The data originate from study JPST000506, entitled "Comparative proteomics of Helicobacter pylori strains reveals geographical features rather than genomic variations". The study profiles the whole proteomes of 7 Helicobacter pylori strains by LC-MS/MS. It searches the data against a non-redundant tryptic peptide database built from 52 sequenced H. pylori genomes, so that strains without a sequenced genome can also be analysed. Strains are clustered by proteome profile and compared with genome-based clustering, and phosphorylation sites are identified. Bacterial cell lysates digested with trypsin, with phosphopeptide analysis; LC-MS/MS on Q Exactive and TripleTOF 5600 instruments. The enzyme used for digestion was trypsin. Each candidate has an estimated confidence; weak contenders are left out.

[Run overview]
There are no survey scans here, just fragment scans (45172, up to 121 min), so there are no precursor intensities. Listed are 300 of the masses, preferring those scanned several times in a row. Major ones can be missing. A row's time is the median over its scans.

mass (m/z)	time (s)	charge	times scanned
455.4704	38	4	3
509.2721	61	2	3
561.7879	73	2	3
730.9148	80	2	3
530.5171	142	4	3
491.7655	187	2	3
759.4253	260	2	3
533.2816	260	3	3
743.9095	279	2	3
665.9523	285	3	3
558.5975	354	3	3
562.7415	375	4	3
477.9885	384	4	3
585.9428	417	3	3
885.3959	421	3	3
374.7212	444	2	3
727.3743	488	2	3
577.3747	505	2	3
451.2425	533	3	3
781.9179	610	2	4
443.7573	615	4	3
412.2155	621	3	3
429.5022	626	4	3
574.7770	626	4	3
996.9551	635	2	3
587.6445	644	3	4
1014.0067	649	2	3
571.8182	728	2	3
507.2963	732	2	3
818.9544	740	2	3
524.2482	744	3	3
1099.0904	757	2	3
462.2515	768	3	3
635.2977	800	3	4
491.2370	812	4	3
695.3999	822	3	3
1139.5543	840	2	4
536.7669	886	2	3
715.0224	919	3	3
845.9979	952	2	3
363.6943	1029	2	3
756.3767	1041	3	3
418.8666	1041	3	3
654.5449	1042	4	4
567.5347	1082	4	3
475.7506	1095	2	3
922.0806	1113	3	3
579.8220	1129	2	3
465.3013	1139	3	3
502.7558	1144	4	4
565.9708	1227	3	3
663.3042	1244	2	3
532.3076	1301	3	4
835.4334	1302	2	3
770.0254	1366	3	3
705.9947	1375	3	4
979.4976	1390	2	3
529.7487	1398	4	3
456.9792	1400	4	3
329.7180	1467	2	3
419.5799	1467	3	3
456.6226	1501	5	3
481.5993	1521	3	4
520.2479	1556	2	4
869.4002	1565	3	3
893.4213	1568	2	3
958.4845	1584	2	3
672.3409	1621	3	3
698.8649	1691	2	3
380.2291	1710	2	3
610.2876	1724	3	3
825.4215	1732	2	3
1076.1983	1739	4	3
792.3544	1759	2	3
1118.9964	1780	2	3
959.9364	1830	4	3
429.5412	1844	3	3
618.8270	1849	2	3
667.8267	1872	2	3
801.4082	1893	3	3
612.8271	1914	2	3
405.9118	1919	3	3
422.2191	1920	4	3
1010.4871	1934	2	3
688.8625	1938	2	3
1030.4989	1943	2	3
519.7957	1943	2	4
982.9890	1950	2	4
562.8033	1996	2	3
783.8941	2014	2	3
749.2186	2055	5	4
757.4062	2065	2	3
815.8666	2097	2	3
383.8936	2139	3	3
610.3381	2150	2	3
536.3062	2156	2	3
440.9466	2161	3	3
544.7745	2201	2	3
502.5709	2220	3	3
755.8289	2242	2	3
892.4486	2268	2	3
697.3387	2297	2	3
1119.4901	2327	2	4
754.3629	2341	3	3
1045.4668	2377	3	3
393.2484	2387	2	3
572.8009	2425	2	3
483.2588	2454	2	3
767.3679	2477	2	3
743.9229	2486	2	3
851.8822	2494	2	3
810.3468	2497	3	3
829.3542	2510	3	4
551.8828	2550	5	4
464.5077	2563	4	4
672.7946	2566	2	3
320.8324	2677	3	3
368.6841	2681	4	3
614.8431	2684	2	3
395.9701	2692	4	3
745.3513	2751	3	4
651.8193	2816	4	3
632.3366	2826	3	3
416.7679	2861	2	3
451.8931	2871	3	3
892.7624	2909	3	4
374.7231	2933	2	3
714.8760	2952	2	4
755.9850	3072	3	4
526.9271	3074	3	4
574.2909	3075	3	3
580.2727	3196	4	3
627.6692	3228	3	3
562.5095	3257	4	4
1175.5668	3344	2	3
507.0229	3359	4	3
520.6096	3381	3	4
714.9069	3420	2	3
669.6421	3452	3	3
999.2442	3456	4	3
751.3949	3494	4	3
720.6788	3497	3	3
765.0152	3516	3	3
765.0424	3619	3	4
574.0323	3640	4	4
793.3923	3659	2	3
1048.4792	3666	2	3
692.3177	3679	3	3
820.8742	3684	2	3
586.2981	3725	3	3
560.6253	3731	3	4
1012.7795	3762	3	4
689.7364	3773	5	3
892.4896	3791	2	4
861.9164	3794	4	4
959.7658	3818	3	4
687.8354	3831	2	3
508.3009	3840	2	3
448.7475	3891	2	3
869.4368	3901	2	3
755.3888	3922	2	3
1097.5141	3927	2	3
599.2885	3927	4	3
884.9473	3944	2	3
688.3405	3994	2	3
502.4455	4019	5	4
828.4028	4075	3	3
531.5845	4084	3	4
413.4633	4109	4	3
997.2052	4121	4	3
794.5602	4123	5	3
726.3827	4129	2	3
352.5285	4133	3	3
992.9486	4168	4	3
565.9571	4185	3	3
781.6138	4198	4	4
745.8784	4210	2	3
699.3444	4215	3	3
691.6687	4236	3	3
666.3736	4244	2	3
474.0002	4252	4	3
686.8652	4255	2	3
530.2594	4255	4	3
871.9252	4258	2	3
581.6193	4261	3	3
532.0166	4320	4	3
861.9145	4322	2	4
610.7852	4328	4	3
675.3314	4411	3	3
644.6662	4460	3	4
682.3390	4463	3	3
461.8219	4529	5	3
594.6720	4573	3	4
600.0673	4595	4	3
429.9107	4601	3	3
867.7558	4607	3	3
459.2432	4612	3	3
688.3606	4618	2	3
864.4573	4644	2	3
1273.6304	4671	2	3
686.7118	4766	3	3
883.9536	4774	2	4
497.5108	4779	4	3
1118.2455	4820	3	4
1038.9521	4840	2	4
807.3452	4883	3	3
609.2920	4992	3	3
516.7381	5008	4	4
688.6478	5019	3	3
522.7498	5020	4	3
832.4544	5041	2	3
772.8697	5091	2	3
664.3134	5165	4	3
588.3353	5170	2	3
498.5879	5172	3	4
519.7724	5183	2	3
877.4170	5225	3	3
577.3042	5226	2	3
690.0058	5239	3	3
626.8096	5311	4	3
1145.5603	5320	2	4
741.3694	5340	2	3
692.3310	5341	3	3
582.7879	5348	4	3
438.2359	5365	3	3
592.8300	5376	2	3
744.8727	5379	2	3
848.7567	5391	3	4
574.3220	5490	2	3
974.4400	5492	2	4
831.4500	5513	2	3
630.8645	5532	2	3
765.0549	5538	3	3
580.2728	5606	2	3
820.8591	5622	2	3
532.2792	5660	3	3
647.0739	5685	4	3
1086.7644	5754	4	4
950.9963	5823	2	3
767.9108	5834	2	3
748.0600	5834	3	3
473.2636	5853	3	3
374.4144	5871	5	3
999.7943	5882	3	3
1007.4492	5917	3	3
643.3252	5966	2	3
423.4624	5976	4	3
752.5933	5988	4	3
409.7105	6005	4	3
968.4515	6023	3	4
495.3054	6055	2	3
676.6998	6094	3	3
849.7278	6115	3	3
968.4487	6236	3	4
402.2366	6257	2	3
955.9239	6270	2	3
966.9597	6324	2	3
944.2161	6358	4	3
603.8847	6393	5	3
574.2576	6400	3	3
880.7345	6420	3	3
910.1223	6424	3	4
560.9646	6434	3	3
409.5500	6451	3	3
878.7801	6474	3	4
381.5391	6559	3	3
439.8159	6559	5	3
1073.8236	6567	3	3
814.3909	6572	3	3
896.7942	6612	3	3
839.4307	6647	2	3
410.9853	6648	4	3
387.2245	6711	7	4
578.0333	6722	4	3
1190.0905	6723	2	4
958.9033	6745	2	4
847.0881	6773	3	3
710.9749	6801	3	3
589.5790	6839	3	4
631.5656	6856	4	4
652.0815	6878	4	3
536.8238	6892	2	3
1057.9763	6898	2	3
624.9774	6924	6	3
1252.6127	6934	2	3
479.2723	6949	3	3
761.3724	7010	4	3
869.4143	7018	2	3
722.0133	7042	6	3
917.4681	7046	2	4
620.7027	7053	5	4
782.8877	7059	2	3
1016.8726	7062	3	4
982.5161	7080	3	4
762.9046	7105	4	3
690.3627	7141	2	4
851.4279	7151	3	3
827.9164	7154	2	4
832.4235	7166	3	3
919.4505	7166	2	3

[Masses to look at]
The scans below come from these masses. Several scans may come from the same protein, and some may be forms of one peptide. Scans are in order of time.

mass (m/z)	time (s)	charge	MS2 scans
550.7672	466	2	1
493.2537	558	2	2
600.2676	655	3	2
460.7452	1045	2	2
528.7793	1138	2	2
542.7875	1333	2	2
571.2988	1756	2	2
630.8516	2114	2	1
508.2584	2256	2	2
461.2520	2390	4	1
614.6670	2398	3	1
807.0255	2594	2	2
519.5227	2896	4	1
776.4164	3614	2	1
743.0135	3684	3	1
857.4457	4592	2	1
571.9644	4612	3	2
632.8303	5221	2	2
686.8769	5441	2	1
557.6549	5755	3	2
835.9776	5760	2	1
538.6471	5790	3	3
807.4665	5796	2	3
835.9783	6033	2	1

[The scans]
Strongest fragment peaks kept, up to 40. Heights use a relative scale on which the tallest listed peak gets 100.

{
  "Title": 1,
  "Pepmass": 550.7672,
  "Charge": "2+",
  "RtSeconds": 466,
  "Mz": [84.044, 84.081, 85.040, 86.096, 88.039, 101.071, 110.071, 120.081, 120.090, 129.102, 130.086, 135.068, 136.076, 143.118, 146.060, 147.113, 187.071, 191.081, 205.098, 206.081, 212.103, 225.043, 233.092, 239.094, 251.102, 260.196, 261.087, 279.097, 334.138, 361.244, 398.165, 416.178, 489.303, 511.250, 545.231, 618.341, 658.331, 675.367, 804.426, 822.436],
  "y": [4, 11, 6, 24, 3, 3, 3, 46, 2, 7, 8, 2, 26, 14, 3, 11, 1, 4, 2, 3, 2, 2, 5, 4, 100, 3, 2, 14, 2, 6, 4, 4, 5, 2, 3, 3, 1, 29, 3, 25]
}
Matched peaks:
147.113,y1 +K
260.196,y2 +I
361.244,y3 +T
489.303,y4 +Q
618.341,y5 +E
675.367,y6 +G
822.436,y7 +F
279.097,b2 +DY
129.102,y1-18
130.086,y1-17
804.426,y7-18
261.087,b2-18
88.039,a1
251.102,a2
187.071,GE internal
205.098,FG internal
334.138,FGE internal
416.178,GEQT internal
84.044,immonium E-18
84.081,immonium K-17
86.096,immonium L/I
101.071,immonium Q
120.081,immonium F
136.076,immonium Y
ID: DYFGEQTIK
Conf.: almost certain, 99%
Competing matches: none close
Source protein: ABC transporter substrate-binding protein (F7218_02560, A0A7K1NZV9)

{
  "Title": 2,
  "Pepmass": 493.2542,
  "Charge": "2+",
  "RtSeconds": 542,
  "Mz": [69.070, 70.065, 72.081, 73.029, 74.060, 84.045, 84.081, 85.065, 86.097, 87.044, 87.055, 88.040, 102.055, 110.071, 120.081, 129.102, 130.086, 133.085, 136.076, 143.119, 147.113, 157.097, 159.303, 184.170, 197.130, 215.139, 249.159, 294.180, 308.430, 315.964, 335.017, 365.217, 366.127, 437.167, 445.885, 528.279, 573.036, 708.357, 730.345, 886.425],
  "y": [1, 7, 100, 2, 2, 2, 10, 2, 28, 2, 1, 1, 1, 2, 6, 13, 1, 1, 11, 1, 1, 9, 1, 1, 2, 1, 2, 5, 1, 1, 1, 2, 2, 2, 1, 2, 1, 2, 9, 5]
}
Matched peaks:
147.113,y1 +K
294.180,y2 +F
365.217,y3 +A
528.279,y4 +Y
730.345,y6 +SD
886.425,y8 +GV
157.097,b2 +VG
130.086,y1-17
129.102,a2
366.127,SDY internal
437.167,SDYA internal
72.081,immonium V
84.081,immonium K-17
88.040,immonium D
120.081,immonium F
136.076,immonium Y
ID: VGVSDYAFK
Conf.: almost certain, 99%
Competing matches: none close
Source protein: ABC transporter substrate-binding protein (F7218_02560, A0A7K1NZV9)

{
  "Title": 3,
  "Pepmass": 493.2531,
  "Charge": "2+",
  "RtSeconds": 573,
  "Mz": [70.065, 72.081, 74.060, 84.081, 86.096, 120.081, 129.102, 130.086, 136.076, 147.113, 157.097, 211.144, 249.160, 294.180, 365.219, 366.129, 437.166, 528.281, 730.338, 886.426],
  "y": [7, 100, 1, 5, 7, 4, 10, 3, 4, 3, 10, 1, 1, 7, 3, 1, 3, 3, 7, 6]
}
Same precursor as scan 2. The peaks in common include scan 2's b2, y1, y2, y3, y4, y6 and y8.
Matched peaks:
147.113,y1 +K
294.180,y2 +F
365.219,y3 +A
528.281,y4 +Y
730.338,y6 +SD
886.426,y8 +GV
157.097,b2 +VG
130.086,y1-17
129.102,a2
366.129,SDY internal
437.166,SDYA internal
72.081,immonium V
84.081,immonium K-17
120.081,immonium F
136.076,immonium Y
ID: VGVSDYAFK
Conf.: almost certain, 99%
Competing matches: none close
Source protein: ABC transporter substrate-binding protein (F7218_02560, A0A7K1NZV9)

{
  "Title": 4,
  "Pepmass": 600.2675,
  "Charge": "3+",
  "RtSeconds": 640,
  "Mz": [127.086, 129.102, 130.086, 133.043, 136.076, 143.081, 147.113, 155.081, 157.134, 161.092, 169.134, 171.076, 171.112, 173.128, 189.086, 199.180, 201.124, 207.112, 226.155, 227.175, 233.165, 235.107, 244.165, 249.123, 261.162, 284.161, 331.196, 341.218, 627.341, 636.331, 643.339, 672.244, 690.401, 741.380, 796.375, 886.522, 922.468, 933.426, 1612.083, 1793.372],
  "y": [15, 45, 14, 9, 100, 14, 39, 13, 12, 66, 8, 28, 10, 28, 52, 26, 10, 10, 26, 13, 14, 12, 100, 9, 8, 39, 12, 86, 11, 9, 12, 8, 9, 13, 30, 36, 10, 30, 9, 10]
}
Matched peaks:
147.113,y1 +K
244.165,y2 +P
331.196,y3 +S
636.331,y6 +GFT
933.426,y8 +HC(+57.02)
189.086,b2 +TS
129.102,y1-18
130.086,y1-17
226.155,y2-18
171.076,b2-18
284.161,b3-18
161.092,a2
173.128,SL-28 internal
201.124,SL internal
233.165,LF-28 internal
249.123,FT internal
261.162,LF internal
133.043,immonium C(cam)
ID: TSLFEC(+57.02)QHC(+57.02)GFTSPK
Conf.: almost certain, 99%
Competing matches: none close
Source protein: DNA repair protein RadA (radA, P56148)

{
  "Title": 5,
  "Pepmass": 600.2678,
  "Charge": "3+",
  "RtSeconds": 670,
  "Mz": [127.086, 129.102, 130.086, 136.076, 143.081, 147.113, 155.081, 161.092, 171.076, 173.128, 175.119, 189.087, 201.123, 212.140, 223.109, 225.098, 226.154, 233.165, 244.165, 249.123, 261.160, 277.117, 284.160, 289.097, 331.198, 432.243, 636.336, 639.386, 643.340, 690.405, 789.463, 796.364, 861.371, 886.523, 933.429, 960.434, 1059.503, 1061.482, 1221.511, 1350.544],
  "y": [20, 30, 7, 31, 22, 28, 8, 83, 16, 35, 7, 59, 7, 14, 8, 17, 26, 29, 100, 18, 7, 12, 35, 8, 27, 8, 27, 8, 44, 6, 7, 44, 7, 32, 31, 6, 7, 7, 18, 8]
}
Same precursor as scan 4. The peaks in common include that scan's b2, y1, y2, y3, y6 and y8.
Matched peaks:
147.113,y1 +K
244.165,y2 +P
331.198,y3 +S
432.243,y4 +T
636.336,y6 +GF
796.364,y7 +C(+57.02)
933.429,y8 +H
1061.482,y9 +Q
1221.511,y10 +C(+57.02)
1350.544,y11 +E
189.087,b2 +TS
129.102,y1-18
130.086,y1-17
226.154,y2-18
171.076,b2-18
284.160,b3-18
161.092,a2
173.128,SL-28 internal
201.123,SL internal
233.165,LF-28 internal
249.123,FT internal
261.160,LF internal
277.117,FE internal
289.097,C(+57.02)Q internal
ID: TSLFEC(+57.02)QHC(+57.02)GFTSPK
Conf.: almost certain, 99%
Competing matches: none close
Source protein: DNA repair protein RadA (radA, P56148)

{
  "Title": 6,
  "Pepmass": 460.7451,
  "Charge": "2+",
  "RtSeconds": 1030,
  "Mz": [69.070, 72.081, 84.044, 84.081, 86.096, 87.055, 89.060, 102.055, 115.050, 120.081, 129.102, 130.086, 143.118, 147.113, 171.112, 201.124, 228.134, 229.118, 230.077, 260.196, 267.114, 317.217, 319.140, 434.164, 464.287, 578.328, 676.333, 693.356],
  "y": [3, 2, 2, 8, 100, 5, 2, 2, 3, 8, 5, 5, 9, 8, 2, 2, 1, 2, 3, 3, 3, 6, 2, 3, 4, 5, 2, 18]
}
Matched peaks:
147.113,y1 +K
260.196,y2 +L
317.217,y3 +G
464.287,y4 +F
578.328,y5 +N
693.356,y6 +D
115.050,b2 +GG
228.134,b3 +I
129.102,y1-18
130.086,y1-17
676.333,y6-17
87.055,a2
143.118,GI-28 internal
171.112,GI internal
201.124,ID-28 internal
229.118,ID internal
230.077,DN internal
319.140,NFG internal
434.164,DNFG internal
84.081,immonium K-17
86.096,immonium L/I
120.081,immonium F
ID: GGIDNFGLK
Conf.: almost certain, 99%
Competing matches: none close
Source protein: ABC transporter substrate-binding protein (F7218_02560, A0A7K1NZV9)

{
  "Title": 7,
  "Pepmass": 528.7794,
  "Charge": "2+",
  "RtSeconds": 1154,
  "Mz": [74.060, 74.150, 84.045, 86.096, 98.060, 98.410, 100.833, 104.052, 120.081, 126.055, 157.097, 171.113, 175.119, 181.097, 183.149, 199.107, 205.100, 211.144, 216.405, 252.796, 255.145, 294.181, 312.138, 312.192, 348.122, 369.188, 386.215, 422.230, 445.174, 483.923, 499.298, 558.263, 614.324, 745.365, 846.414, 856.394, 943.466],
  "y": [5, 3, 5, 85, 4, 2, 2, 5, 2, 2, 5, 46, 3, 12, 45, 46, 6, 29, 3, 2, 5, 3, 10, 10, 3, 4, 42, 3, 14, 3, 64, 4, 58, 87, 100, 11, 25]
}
Matched peaks:
175.119,y1 +R
386.215,y4 +GGP
499.298,y5 +I
614.324,y6 +D
745.365,y7 +M
846.414,y8 +T
943.466,y9 +P
211.144,b2 +LP
312.192,b3 +T
558.263,b5 +MD
255.145,y2-17
369.188,y4-17
294.181,b3-18
183.149,a2
171.113,IG internal
181.097,PT-18 internal
199.107,PT internal
348.122,TMD internal
445.174,PTMD internal
74.060,immonium T
86.096,immonium L/I
104.052,immonium M
ID: LPTMDIGGPR
Conf.: almost certain, 99%
Competing matches: none close
Source protein: ABC transporter substrate-binding protein (F7218_02560, A0A7K1NZV9)

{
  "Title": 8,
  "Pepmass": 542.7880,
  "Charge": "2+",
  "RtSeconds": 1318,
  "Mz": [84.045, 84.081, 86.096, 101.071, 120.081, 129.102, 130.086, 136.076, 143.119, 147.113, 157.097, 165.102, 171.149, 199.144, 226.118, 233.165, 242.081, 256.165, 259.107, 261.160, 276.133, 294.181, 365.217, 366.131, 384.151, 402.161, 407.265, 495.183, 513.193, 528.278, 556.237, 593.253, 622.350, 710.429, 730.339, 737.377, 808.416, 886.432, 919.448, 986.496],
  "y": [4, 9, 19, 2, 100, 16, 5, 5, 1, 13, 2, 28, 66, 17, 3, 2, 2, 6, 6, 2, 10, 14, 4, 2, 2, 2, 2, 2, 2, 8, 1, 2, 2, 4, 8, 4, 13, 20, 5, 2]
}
Compared with scan 2, the neutral mass is about 99.07 Da heavier. Shared peaks include that scan's y1, y2, y3, y4, y6 and y8. Shifted by that mass: that scan's b2 to 256.165 (b3 here).
Matched peaks:
147.113,y1 +K
294.181,y2 +F
365.217,y3 +A
528.278,y4 +Y
730.339,y6 +SD
886.432,y8 +GV
199.144,b2 +VV
256.165,b3 +G
129.102,y1-18
130.086,y1-17
171.149,a2
157.097,VG internal
366.131,SDY internal
84.081,immonium K-17
120.081,immonium F
136.076,immonium Y
ID: VVGVSDYAFK
Conf.: almost certain, 99%
Competing matches: none close
Source protein: ABC transporter substrate-binding protein (F7218_02560, A0A7K1NZV9)

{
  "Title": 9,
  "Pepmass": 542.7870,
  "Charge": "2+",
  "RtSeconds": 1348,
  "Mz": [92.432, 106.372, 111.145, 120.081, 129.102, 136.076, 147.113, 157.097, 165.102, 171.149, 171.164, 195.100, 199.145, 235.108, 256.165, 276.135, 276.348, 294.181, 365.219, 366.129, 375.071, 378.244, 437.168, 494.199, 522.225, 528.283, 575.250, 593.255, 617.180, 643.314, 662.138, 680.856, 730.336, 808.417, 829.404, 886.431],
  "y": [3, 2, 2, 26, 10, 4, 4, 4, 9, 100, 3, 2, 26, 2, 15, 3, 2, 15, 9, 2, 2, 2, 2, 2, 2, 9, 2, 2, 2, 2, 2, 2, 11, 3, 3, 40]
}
The same precursor as scan 8. Shared peaks include scan 8's b2, b3, y1, y2, y3, y4, y6 and y8.
Matched peaks:
147.113,y1 +K
294.181,y2 +F
365.219,y3 +A
528.283,y4 +Y
643.314,y5 +D
730.336,y6 +S
829.404,y7 +V
886.431,y8 +G
199.145,b2 +VV
256.165,b3 +G
129.102,y1-18
171.149,a2
157.097,VG internal
235.108,YA internal
366.129,SDY internal
437.168,SDYA internal
120.081,immonium F
136.076,immonium Y
ID: VVGVSDYAFK
Conf.: almost certain, 99%
Competing matches: none close
Source protein: ABC transporter substrate-binding protein (F7218_02560, A0A7K1NZV9)

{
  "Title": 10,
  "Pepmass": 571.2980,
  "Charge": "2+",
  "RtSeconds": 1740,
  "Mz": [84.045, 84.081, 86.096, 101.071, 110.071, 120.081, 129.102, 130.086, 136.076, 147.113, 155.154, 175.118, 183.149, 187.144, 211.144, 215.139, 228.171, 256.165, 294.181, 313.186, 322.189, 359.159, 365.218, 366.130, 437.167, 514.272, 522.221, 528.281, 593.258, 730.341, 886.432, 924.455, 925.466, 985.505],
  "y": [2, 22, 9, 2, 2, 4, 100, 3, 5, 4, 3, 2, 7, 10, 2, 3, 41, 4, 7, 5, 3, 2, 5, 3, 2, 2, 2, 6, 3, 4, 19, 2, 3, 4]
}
Relative to scan 8, this peptide measures about 57.02 Da heavier. Recurring here: scan 8's y1, y2, y3, y4, y6 and y8. Moved by the same mass: scan 8's b2 to 256.165, b3 to 313.186.
Matched peaks:
147.113,y1 +K
294.181,y2 +F
365.218,y3 +A
528.281,y4 +Y
730.341,y6 +SD
886.432,y8 +GV
985.505,y9 +V
256.165,b2 +(+57.02)-VV
313.186,b3 +G
130.086,y1-17
129.102,a1
228.171,a2
359.159,GVSD internal
366.130,SDY internal
437.167,SDYA internal
84.081,immonium K-17
120.081,immonium F
136.076,immonium Y
ID: (+57.02)-VVGVSDYAFK
Conf.: highly likely, 90%
Competing matches: none close
Source protein: ABC transporter substrate-binding protein (F7218_02560, A0A7K1NZV9)

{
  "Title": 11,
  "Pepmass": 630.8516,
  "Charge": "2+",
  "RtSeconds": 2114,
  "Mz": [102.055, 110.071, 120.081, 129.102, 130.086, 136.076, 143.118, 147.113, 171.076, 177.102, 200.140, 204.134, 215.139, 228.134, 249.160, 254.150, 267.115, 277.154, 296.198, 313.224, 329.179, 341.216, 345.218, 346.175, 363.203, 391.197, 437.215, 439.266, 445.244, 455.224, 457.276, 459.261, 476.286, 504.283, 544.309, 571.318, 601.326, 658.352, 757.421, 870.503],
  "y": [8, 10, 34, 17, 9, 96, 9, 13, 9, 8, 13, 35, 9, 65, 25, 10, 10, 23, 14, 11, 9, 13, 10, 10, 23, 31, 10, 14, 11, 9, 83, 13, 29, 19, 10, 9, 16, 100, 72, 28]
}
Matched peaks:
147.113,y1 +K
204.134,y2 +G
457.276,y5 +PGV
544.309,y6 +S
601.326,y7 +G
658.352,y8 +G
757.421,y9 +V
870.503,y10 +L
228.134,b3 +GGL
391.197,b4 +Y
504.283,b5 +L
129.102,y1-18
130.086,y1-17
200.140,a3
363.203,a4
476.286,a5
249.160,LY-28 internal
254.150,PGV internal
277.154,LY internal
136.076,immonium Y
ID: GGLYLVGGSPGVGK
Conf.: almost certain, 99%
Competing matches: none close
Source protein: DNA repair protein RadA (radA, P56148)

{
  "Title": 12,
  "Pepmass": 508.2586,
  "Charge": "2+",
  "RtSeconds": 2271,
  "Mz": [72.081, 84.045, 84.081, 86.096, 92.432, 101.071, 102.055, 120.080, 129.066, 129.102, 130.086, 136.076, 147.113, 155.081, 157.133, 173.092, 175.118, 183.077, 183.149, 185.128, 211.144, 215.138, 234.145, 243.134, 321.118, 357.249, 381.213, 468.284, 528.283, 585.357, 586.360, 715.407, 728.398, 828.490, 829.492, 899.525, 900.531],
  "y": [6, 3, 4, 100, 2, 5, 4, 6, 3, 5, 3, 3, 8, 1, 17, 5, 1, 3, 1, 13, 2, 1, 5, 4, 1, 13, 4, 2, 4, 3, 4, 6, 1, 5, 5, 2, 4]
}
Matched peaks:
147.113,y1 +K
234.145,y2 +S
381.213,y3 +F
528.283,y4 +F
728.398,y6 +SL
129.102,y1-18
130.086,y1-17
183.077,b2-18
102.055,a1
173.092,a2
84.045,immonium E-18
84.081,immonium K-17
86.096,immonium L/I
120.080,immonium F
ID: EASSLFFSK
Conf.: almost certain, 99%
Competing matches: none close
Source protein: DNA repair protein RadA (radA, P56148)

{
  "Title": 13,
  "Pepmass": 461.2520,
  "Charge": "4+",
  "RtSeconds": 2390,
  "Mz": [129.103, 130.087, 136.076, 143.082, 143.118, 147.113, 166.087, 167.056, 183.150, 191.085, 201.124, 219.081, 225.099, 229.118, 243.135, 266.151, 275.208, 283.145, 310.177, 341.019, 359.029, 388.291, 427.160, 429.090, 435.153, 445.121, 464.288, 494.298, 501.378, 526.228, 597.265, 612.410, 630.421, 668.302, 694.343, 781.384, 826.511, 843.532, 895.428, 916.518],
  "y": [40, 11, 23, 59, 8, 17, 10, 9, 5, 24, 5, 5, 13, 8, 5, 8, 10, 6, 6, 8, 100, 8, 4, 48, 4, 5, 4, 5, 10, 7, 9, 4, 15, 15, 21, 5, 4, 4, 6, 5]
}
Matched peaks:
147.113,y1 +K
275.208,y2 +K
388.291,y3 +L
501.378,y4 +L
630.421,y5 +E
843.532,y7 +NV
219.081,b2 +SM
129.103,y1-18
130.087,y1-17
612.410,y5-18
826.511,y7-17
191.085,a2
427.160,SSDH internal
ID: SMSSDHVAALNVELLKK
Conf.: highly likely, 90%
Competing matches: none close
Source protein: ABC transporter substrate-binding protein (F7218_02560, A0A7K1NZV9)

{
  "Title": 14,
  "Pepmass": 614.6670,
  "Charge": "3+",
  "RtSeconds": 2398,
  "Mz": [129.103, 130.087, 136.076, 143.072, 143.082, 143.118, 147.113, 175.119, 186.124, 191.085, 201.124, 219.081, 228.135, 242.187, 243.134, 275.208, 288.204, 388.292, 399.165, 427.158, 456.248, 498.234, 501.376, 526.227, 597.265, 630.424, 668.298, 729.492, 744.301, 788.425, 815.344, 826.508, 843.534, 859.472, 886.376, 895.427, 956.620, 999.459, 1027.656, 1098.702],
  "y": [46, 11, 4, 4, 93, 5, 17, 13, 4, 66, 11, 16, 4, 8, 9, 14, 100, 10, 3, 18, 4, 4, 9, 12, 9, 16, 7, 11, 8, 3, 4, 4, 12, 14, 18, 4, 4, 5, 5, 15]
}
The same neutral mass as scan 13, at another charge and at about the same time. Shared peaks include that scan's b2, y1, y2, y3, y4, y5 and y7.
Matched peaks:
147.113,y1 +K
275.208,y2 +K
388.292,y3 +L
501.376,y4 +L
630.424,y5 +E
729.492,y6 +V
843.534,y7 +N
956.620,y8 +L
1027.656,y9 +A
1098.702,y10 +A
219.081,b2 +SM
744.301,b7
815.344,b8 +A
886.376,b9 +A
999.459,b10 +L
129.103,y1-18
130.087,y1-17
826.508,y7-17
399.165,b8-18^2+
191.085,a2
427.158,SSDH internal
456.248,LNVE internal
ID: SMSSDHVAALNVELLKK
Conf.: almost certain, 99%
Competing matches: none close
Source protein: ABC transporter substrate-binding protein (F7218_02560, A0A7K1NZV9)

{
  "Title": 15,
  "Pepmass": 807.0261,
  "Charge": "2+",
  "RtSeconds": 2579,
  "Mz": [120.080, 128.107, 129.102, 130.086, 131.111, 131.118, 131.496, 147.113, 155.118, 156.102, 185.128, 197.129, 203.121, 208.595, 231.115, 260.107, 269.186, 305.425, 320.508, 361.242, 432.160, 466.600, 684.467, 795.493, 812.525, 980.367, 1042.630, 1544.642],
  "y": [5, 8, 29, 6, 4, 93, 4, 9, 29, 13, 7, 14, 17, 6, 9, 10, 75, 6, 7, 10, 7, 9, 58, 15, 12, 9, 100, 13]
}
Matched peaks: no ion series assigned
ID: unassigned

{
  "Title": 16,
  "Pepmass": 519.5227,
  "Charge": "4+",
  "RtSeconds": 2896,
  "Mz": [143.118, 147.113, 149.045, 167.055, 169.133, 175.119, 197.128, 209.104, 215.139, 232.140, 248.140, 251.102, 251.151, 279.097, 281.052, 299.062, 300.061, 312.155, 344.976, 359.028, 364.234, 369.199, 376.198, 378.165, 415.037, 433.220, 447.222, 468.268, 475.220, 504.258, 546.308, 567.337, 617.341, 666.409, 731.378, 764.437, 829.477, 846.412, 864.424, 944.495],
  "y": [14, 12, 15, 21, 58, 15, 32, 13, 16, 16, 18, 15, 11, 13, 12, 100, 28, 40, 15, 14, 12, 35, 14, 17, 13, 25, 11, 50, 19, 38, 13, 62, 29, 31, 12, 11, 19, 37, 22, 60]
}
Matched peaks:
175.119,y1 +R
232.140,y2 +G
369.199,y3 +H
468.268,y4 +V
567.337,y5 +V
666.409,y6 +V
829.477,y7 +Y
944.495,y8 +D
864.424,b8
433.220,b4-18
504.258,b5-18
617.341,b6-18
731.378,b7-18
846.412,b8-18
215.139,a2
169.133,PV-28 internal
197.128,PV internal
209.104,AH internal
251.102,DY-28 internal
279.097,DY internal
312.155,PVD internal
378.165,VDY internal
475.220,PVDY internal
ID: EIAHALNDAPVDYVVVHGR
Conf.: almost certain, 99%
Competing matches: none close
Source protein: Probable tRNA-dihydrouridine synthase (dus, O25427)

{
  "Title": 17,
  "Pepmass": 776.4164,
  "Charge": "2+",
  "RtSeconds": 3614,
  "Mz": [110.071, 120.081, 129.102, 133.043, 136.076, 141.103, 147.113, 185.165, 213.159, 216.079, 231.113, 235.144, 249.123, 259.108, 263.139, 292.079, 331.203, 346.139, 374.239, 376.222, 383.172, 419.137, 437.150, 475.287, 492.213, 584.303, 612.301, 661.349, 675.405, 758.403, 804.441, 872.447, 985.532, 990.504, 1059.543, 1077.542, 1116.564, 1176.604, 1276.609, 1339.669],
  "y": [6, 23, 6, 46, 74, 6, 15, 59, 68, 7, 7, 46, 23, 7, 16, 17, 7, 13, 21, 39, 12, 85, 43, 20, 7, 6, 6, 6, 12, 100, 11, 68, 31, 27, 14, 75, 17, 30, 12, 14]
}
Matched peaks:
147.113,y1 +K
675.405,y6
804.441,y7 +E
990.504,y9 +GE
1176.604,y11 +VS
1339.669,y12 +Y
213.159,b2 +VL
376.222,b3 +Y
475.287,b4 +V
1077.542,b10
129.102,y1-18
1059.543,b10-18
185.165,a2
235.144,YV-28 internal
263.139,YV internal
136.076,immonium Y
ID: VLYVSGEESLSQIK
Conf.: almost certain, 99%
Competing matches: none close
Source protein: DNA repair protein RadA (radA, P56148)
Probably co-isolated: EFC(+57.02)MINPGTEGGIK (2+), giving y4 374.239, b3 437.150, y7 661.349, y8 758.403, y9 872.447, y10 985.532, y11 1116.564

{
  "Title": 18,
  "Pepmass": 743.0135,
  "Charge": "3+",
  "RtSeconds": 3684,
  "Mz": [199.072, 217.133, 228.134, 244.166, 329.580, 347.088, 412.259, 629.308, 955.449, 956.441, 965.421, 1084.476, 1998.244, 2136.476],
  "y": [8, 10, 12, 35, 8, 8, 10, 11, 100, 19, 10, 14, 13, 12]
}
Matched peaks:
244.166,y2 +PK
629.308,y6
228.134,b2 +IN
412.259,b4 +AL
956.441,y17-17^2+
ID: INALEHVN(+0.98)GIDFNC(+57.02)GC(+57.02)PAPK
Conf.: about even, 50%
Competing matches: INALEHVNGIDFN(+0.98)C(+57.02)GC(+57.02)PAPK, less likely, 5%; none of these, about even, 45%
Source protein: Probable tRNA-dihydrouridine synthase (dus, O25427), if the peptide is right

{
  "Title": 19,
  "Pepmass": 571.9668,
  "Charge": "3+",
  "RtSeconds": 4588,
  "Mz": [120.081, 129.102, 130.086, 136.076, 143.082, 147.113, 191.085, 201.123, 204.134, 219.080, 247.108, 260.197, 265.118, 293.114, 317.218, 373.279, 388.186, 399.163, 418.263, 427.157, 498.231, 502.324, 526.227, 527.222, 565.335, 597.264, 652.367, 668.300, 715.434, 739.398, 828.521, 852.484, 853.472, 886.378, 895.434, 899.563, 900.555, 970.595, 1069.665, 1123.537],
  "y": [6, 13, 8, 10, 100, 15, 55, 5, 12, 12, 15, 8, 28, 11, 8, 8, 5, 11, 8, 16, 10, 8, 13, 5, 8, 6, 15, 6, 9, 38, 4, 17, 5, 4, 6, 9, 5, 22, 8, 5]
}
Relative to scan 13, the neutral mass is about 128.10 Da lighter. Recurring here: scan 13's b2 and y1. Moved by the same mass: that scan's y3 to 260.197 (y2 here), y4 to 373.279 (y3 here), y5 to 502.324 (y4 here), y7 to 715.434 (y6 here).
Matched peaks:
147.113,y1 +K
260.197,y2 +L
373.279,y3 +L
502.324,y4 +E
715.434,y6 +NV
828.521,y7 +L
899.563,y8 +A
970.595,y9 +A
1069.665,y10 +V
219.080,b2 +SM
886.378,b9
129.102,y1-18
130.086,y1-17
652.367,y12-18^2+
739.398,y14-18^2+
399.163,b8-18^2+
191.085,a2
143.082,AA internal
427.157,SSDH internal
ID: SMSSDHVAALNVELLK
Conf.: almost certain, 99%
Competing matches: none close
Source protein: ABC transporter substrate-binding protein (F7218_02560, A0A7K1NZV9)

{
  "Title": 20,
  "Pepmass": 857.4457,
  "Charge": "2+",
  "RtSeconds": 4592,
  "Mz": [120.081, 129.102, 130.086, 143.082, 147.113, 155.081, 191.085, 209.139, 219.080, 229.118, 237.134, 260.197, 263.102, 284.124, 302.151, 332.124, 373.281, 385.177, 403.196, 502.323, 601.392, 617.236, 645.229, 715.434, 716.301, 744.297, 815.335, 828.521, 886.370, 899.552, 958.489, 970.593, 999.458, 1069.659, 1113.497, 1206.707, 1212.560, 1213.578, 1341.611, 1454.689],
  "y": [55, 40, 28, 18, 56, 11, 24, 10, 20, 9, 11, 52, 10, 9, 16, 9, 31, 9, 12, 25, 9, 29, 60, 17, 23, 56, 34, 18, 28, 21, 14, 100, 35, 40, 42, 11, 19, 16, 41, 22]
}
Same neutral mass as scan 19, at another charge and at about the same time. Shared peaks include scan 19's y2, y3, y4, y6, y7, y8, y9 and y10.
Matched peaks:
147.113,y1 +K
260.197,y2 +L
373.281,y3 +L
502.323,y4 +E
601.392,y5 +V
715.434,y6 +N
828.521,y7 +L
899.552,y8 +A
970.593,y9 +A
1069.659,y10 +V
219.080,b2 +SM
645.229,b6
744.297,b7 +V
815.335,b8 +A
886.370,b9 +A
999.458,b10 +L
1113.497,b11 +N
1212.560,b12 +V
1341.611,b13 +E
1454.689,b14 +L
129.102,y1-18
130.086,y1-17
191.085,a2
617.236,a6
716.301,a7
143.082,AA internal
209.139,HV-28 internal
229.118,VE internal
237.134,HV internal
ID: SMSSDHVAALNVELLK
Conf.: almost certain, 99%
Competing matches: none close
Source protein: ABC transporter substrate-binding protein (F7218_02560, A0A7K1NZV9)

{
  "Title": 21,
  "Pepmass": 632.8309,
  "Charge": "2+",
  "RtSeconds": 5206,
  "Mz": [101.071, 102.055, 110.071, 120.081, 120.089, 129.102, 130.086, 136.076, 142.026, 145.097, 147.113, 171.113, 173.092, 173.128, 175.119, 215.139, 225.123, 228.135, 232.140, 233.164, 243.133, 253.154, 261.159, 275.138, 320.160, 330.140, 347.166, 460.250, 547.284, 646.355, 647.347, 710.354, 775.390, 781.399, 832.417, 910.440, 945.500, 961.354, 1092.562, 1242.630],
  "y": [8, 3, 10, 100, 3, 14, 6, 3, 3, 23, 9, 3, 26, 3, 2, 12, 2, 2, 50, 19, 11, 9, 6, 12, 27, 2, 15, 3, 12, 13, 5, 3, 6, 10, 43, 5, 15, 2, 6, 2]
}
Matched peaks:
175.119,y1 +R
232.140,y2 +G
347.166,y3 +N(+0.98)
460.250,y4 +L
547.284,y5 +S
646.355,y6 +V
775.390,y7 +E
832.417,y8 +G
945.500,y9 +L
1092.562,y10 +F
173.092,b2 +TA
320.160,b3 +F
330.140,y3-17
145.097,a2
171.113,LG internal
233.164,FL-28 internal
261.159,FL internal
102.055,immonium E
120.081,immonium F
ID: TAFLGEVSLN(+0.98)GR
Conf.: almost certain, 99%
Competing matches: none close
Source protein: DNA repair protein RadA (radA, P56148)

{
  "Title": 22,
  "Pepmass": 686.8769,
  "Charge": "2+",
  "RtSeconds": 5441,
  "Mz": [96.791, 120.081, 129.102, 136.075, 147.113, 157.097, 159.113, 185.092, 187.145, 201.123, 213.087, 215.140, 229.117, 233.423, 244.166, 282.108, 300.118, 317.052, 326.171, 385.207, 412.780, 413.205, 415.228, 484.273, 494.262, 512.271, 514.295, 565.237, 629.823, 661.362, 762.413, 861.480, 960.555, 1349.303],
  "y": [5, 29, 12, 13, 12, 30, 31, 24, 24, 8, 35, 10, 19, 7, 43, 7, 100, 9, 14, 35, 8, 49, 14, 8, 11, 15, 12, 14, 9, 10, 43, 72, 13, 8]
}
Matched peaks:
147.113,y1 +K
244.166,y2 +P
415.228,y4 +GN
514.295,y5 +V
661.362,y6 +F
762.413,y7 +T
861.480,y8 +V
960.555,y9 +V
185.092,b2 +SP
300.118,b3 +D
413.205,b4 +L
512.271,b5 +V
129.102,y1-18
282.108,b3-18
494.262,b5-18
157.097,a2
385.207,a4
484.273,a5
201.123,VT internal
213.087,PD internal
229.117,DL internal
326.171,PDL internal
120.081,immonium F
ID: SPDLVVTFVGNPK
Conf.: almost certain, 99%
Competing matches: none close
Source protein: ABC transporter substrate-binding protein (F7218_02560, A0A7K1NZV9)

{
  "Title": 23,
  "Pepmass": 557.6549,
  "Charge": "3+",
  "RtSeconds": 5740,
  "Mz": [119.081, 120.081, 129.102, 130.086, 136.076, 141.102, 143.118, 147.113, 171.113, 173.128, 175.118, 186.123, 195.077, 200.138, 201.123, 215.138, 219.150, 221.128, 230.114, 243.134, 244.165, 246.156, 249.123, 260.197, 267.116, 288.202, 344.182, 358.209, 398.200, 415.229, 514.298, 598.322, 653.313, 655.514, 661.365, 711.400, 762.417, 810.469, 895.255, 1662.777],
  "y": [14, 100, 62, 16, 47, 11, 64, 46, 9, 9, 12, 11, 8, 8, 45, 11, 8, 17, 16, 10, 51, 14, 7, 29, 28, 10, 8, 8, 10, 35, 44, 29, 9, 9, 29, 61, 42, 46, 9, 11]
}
Against scan 22, the neutral mass is about 298.20 Da heavier. The peaks in common include that scan's y1, y2, y4, y5, y6 and y7. Shifted by that mass: that scan's b3 to 598.322 (b5 here), b4 to 711.400 (b6 here), b5 to 810.469 (b7 here).
Matched peaks:
147.113,y1 +K
244.165,y2 +P
358.209,y3 +N
415.229,y4 +G
514.298,y5 +V
661.365,y6 +F
762.417,y7 +T
186.123,b1 +(+57.02)-K
598.322,b5
711.400,b6 +L
810.469,b7 +V
129.102,y1-18
130.086,y1-17
398.200,y4-17
141.102,b2-18^2+
173.128,LS-28 internal
201.123,LS internal
221.128,TF-28 internal
249.123,TF internal
120.081,immonium F
ID: (+57.02)-KLSPDLVVTFVGNPK
Conf.: about even, 60%
Competing matches: K(+57.02)LSPDLVVTFVGNPK, less likely, 10%; none of these, less likely, 30%
Too few site-determining ions to place the modification firmly.
Source protein: ABC transporter substrate-binding protein (F7218_02560, A0A7K1NZV9), if the peptide is right

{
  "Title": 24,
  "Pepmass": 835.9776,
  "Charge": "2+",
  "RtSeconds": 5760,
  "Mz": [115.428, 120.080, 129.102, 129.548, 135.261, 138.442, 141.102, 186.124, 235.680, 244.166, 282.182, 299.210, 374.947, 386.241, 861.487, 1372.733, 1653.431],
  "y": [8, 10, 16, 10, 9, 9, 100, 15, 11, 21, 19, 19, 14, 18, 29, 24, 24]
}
Matched peaks:
244.166,y2 +PK
861.487,y8
1372.733,y13
186.124,b1 +(+57.02)-K
299.210,b2 +L
386.241,b3 +S
129.102,y1-18
282.182,b2-17
120.080,immonium F
ID: (+57.02)-KLSPDLVVTFVGNPK
Conf.: less likely, 35%
Competing matches: none of these, more likely than not, 65%
Source protein: ABC transporter substrate-binding protein (F7218_02560, A0A7K1NZV9), if the peptide is right

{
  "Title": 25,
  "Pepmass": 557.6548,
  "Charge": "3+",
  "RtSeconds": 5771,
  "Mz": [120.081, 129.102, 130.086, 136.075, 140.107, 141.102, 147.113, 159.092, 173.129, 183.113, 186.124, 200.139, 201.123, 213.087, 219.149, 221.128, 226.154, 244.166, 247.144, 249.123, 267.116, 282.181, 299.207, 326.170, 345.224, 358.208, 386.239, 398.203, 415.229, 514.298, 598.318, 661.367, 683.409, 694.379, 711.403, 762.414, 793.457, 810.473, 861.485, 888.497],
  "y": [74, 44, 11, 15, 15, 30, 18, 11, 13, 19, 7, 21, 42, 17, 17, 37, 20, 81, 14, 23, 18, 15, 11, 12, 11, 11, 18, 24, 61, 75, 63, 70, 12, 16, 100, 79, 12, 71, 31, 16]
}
Compared with scan 22, the neutral mass is about 298.20 Da heavier. Shared peaks include that scan's y1, y2, y4, y5, y6, y7 and y8. Moved by the same mass: that scan's b3 to 598.318 (b5 here), b4 to 711.403 (b6 here), b5 to 810.473 (b7 here).
Matched peaks:
147.113,y1 +K
244.166,y2 +P
358.208,y3 +N
415.229,y4 +G
514.298,y5 +V
661.367,y6 +F
762.414,y7 +T
861.485,y8 +V
186.124,b1 +(+57.02)-K
299.207,b2 +L
386.239,b3 +S
598.318,b5 +PD
711.403,b6 +L
810.473,b7 +V
129.102,y1-18
130.086,y1-17
226.154,y2-18
398.203,y4-17
282.181,b2-17
141.102,b2-18^2+
694.379,b6-17
683.409,a6
173.129,LS-28 internal
183.113,LS-18 internal
201.123,LS internal
213.087,PD internal
219.149,FV-28 internal
221.128,TF-28 internal
247.144,FV internal
249.123,TF internal
326.170,PDL internal
120.081,immonium F
ID: (+57.02)-KLSPDLVVTFVGNPK
Conf.: more likely than not, 80%
Competing matches: K(+57.02)LSPDLVVTFVGNPK, less likely, 5%
Too few site-determining ions to place the modification firmly.
Source protein: ABC transporter substrate-binding protein (F7218_02560, A0A7K1NZV9)

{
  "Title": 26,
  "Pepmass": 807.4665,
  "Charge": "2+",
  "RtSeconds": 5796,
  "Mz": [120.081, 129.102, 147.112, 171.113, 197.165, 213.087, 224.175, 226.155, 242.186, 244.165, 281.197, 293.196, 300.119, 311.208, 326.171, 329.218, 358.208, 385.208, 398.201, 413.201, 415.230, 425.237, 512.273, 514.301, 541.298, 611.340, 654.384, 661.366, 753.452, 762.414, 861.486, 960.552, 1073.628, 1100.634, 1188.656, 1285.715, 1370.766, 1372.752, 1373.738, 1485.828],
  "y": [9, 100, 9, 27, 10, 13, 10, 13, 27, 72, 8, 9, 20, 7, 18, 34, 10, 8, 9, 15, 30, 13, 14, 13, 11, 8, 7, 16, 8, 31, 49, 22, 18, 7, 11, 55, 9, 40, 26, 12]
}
Compared with scan 22, the neutral mass is about 241.18 Da heavier. Recurring here: scan 22's y1, y2, y4, y5, y6, y7, y8 and y9. Shifted by that mass: scan 22's b3 to 541.298 (b5 here), b4 to 654.384 (b6 here), b5 to 753.452 (b7 here).
Matched peaks:
147.112,y1 +K
244.165,y2 +P
358.208,y3 +N
415.230,y4 +G
514.301,y5 +V
661.366,y6 +F
762.414,y7 +T
861.486,y8 +V
960.552,y9 +V
1073.628,y10 +L
1188.656,y11 +D
1285.715,y12 +P
1372.752,y13 +S
1485.828,y14 +L
242.186,b2 +KL
329.218,b3 +S
541.298,b5 +PD
654.384,b6 +L
753.452,b7 +V
1100.634,b10 +VTF
1370.766,b13 +VGN
129.102,y1-18
226.155,y2-18
398.201,y4-17
224.175,b2-18
311.208,b3-18
213.087,PD internal
300.119,SPD internal
326.171,PDL internal
413.201,LSPD internal
425.237,PDLV internal
120.081,immonium F
ID: KLSPDLVVTFVGNPK
Conf.: almost certain, 99%
Competing matches: none close
Source protein: ABC transporter substrate-binding protein (F7218_02560, A0A7K1NZV9)

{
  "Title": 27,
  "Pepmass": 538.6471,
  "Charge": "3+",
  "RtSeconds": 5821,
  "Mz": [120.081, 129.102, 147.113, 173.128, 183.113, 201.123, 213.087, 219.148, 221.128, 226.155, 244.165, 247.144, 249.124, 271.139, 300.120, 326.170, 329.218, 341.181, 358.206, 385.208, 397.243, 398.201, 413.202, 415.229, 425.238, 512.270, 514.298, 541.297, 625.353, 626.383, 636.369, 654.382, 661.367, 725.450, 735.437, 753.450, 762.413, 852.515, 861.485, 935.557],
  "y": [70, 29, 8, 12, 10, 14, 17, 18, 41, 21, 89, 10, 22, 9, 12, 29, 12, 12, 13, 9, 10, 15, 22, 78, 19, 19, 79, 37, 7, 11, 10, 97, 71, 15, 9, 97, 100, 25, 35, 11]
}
The same neutral mass as scan 26, in a different charge state and at about the same time. Recurring here: that scan's y1, y2, y3, y4, y5, y6, y7 and y8.
Matched peaks:
147.113,y1 +K
244.165,y2 +P
358.206,y3 +N
415.229,y4 +G
514.298,y5 +V
661.367,y6 +F
762.413,y7 +T
861.485,y8 +V
329.218,b3 +KLS
541.297,b5 +PD
654.382,b6 +L
753.450,b7 +V
852.515,b8 +V
129.102,y1-18
226.155,y2-18
341.181,y3-17
398.201,y4-17
636.369,b6-18
735.437,b7-18
935.557,b9-18
626.383,a6
725.450,a7
173.128,LS-28 internal
183.113,LS-18 internal
201.123,LS internal
213.087,PD internal
219.148,FV-28 internal
221.128,TF-28 internal
247.144,FV internal
249.124,TF internal
271.139,VGN internal
300.120,SPD internal
326.170,PDL internal
413.202,LSPD internal
425.238,PDLV internal
625.353,PDLVVT internal
120.081,immonium F
ID: KLSPDLVVTFVGNPK
Conf.: almost certain, 99%
Competing matches: none close
Source protein: ABC transporter substrate-binding protein (F7218_02560, A0A7K1NZV9)

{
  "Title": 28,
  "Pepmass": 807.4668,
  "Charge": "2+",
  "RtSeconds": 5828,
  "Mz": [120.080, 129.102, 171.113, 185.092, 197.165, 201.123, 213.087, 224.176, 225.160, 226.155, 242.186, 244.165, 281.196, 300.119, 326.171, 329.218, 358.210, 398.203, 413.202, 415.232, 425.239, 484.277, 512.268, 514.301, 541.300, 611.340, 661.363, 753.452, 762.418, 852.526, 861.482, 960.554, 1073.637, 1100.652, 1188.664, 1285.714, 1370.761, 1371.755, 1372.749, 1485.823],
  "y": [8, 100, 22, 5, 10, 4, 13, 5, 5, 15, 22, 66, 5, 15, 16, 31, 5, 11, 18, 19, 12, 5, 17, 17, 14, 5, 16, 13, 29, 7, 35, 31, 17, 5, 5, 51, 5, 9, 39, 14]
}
The same neutral mass as scan 27, in a different charge state and at about the same time. The peaks in common include that scan's b8, y2, y3, y4, y5, y6, y7 and y8.
Matched peaks:
244.165,y2 +PK
358.210,y3 +N
415.232,y4 +G
514.301,y5 +V
661.363,y6 +F
762.418,y7 +T
861.482,y8 +V
960.554,y9 +V
1073.637,y10 +L
1188.664,y11 +D
1285.714,y12 +P
1372.749,y13 +S
1485.823,y14 +L
242.186,b2 +KL
329.218,b3 +S
541.300,b5 +PD
753.452,b7 +LV
852.526,b8 +V
1100.652,b10 +TF
1370.761,b13 +VGN
129.102,y1-18
226.155,y2-18
398.203,y4-17
224.176,b2-18
225.160,b2-17
185.092,SP internal
201.123,LS internal
213.087,PD internal
300.119,SPD internal
326.171,PDL internal
413.202,LSPD internal
425.239,PDLV internal
120.080,immonium F
1371.755,b13 isotope
ID: KLSPDLVVTFVGNPK
Conf.: almost certain, 99%
Competing matches: none close
Source protein: ABC transporter substrate-binding protein (F7218_02560, A0A7K1NZV9)

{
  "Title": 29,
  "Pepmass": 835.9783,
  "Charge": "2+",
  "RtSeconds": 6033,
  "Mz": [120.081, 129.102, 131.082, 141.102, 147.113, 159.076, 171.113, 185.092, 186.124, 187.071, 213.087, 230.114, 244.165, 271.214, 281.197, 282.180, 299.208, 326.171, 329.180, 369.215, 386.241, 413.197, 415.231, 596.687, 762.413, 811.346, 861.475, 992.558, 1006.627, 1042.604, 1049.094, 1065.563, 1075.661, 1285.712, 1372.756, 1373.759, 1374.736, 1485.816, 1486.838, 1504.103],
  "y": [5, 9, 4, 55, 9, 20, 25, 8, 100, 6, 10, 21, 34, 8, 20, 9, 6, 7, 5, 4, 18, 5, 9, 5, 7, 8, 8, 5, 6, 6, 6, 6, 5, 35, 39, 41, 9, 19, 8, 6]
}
Against scan 27, the neutral mass is about 57.02 Da heavier. The peaks in common include that scan's y1, y2, y4, y7 and y8. Moved by the same mass: scan 27's b3 to 386.241.
Matched peaks:
147.113,y1 +K
244.165,y2 +P
415.231,y4 +GN
762.413,y7 +TFV
861.475,y8 +V
1285.712,y12
1372.756,y13 +S
1485.816,y14 +L
186.124,b1 +(+57.02)-K
299.208,b2 +L
386.241,b3 +S
129.102,y1-18
281.197,b2-18
282.180,b2-17
369.215,b3-17
271.214,a2
185.092,SP internal
213.087,PD internal
326.171,PDL internal
120.081,immonium F
1373.759,y13 isotope
ID: (+57.02)-KLSPDLVVTFVGNPK
Conf.: more likely than not, 75%
Competing matches: K(+57.02)LSPDLVVTFVGNPK, less likely, 10%
Too few site-determining ions to place the modification firmly.
Source protein: ABC transporter substrate-binding protein (F7218_02560, A0A7K1NZV9)

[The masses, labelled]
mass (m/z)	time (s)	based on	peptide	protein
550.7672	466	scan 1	DYFGEQTIK	ABC transporter substrate-binding protein (A0A7K1NZV9)
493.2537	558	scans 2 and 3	VGVSDYAFK	ABC transporter substrate-binding protein (A0A7K1NZV9)
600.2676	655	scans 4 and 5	TSLFEC(+57.02)QHC(+57.02)GFTSPK	radA
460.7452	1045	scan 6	GGIDNFGLK	ABC transporter substrate-binding protein (A0A7K1NZV9)
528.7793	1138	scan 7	LPTMDIGGPR	ABC transporter substrate-binding protein (A0A7K1NZV9)
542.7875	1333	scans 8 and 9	VVGVSDYAFK	ABC transporter substrate-binding protein (A0A7K1NZV9)
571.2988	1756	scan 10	(+57.02)-VVGVSDYAFK	ABC transporter substrate-binding protein (A0A7K1NZV9)
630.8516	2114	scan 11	GGLYLVGGSPGVGK	radA
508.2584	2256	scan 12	EASSLFFSK	radA
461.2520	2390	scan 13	SMSSDHVAALNVELLKK	ABC transporter substrate-binding protein (A0A7K1NZV9)
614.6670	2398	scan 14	SMSSDHVAALNVELLKK	ABC transporter substrate-binding protein (A0A7K1NZV9)
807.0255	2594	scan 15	unknown	-
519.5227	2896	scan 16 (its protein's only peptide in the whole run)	EIAHALNDAPVDYVVVHGR	dus (rests on one peptide)
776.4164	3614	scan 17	VLYVSGEESLSQIK	radA
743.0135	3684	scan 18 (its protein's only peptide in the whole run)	INALEHVN(+0.98)GIDFNC(+57.02)GC(+57.02)PAPK (uncertain)	dus, if the peptide is right (rests on one peptide)
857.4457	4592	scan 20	SMSSDHVAALNVELLK	ABC transporter substrate-binding protein (A0A7K1NZV9)
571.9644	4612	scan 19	SMSSDHVAALNVELLK	ABC transporter substrate-binding protein (A0A7K1NZV9)
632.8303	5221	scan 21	TAFLGEVSLN(+0.98)GR	radA
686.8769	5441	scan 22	SPDLVVTFVGNPK	ABC transporter substrate-binding protein (A0A7K1NZV9)
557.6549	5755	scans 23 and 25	(+57.02)-KLSPDLVVTFVGNPK (site uncertain)	ABC transporter substrate-binding protein (A0A7K1NZV9)
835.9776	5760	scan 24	(+57.02)-KLSPDLVVTFVGNPK (only a guess)	ABC transporter substrate-binding protein (A0A7K1NZV9), if the peptide is right
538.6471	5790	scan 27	KLSPDLVVTFVGNPK	ABC transporter substrate-binding protein (A0A7K1NZV9)
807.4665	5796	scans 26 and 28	KLSPDLVVTFVGNPK	ABC transporter substrate-binding protein (A0A7K1NZV9)
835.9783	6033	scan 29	(+57.02)-KLSPDLVVTFVGNPK (site uncertain)	ABC transporter substrate-binding protein (A0A7K1NZV9)

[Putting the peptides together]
- Scans 1, 2, 3, 6, 7, 8, 9, 10, 13, 14, 19, 20, 22, 25, 26, 27, 28 and 29: 9 peptides of ABC transporter substrate-binding protein (F7218_02560, A0A7K1NZV9). These scans cover residues 38-46, 71-80, 96-126, 214-222 and 277-286 of its 333 residues. Scans 23 and 24 may belong here too.
- Scans 4, 5, 11, 12, 17 and 21: 5 peptides of DNA repair protein RadA (radA, P56148). These scans cover residues 5-19, 89-102, 120-133, 277-285 and 388-399 of its 448 residues.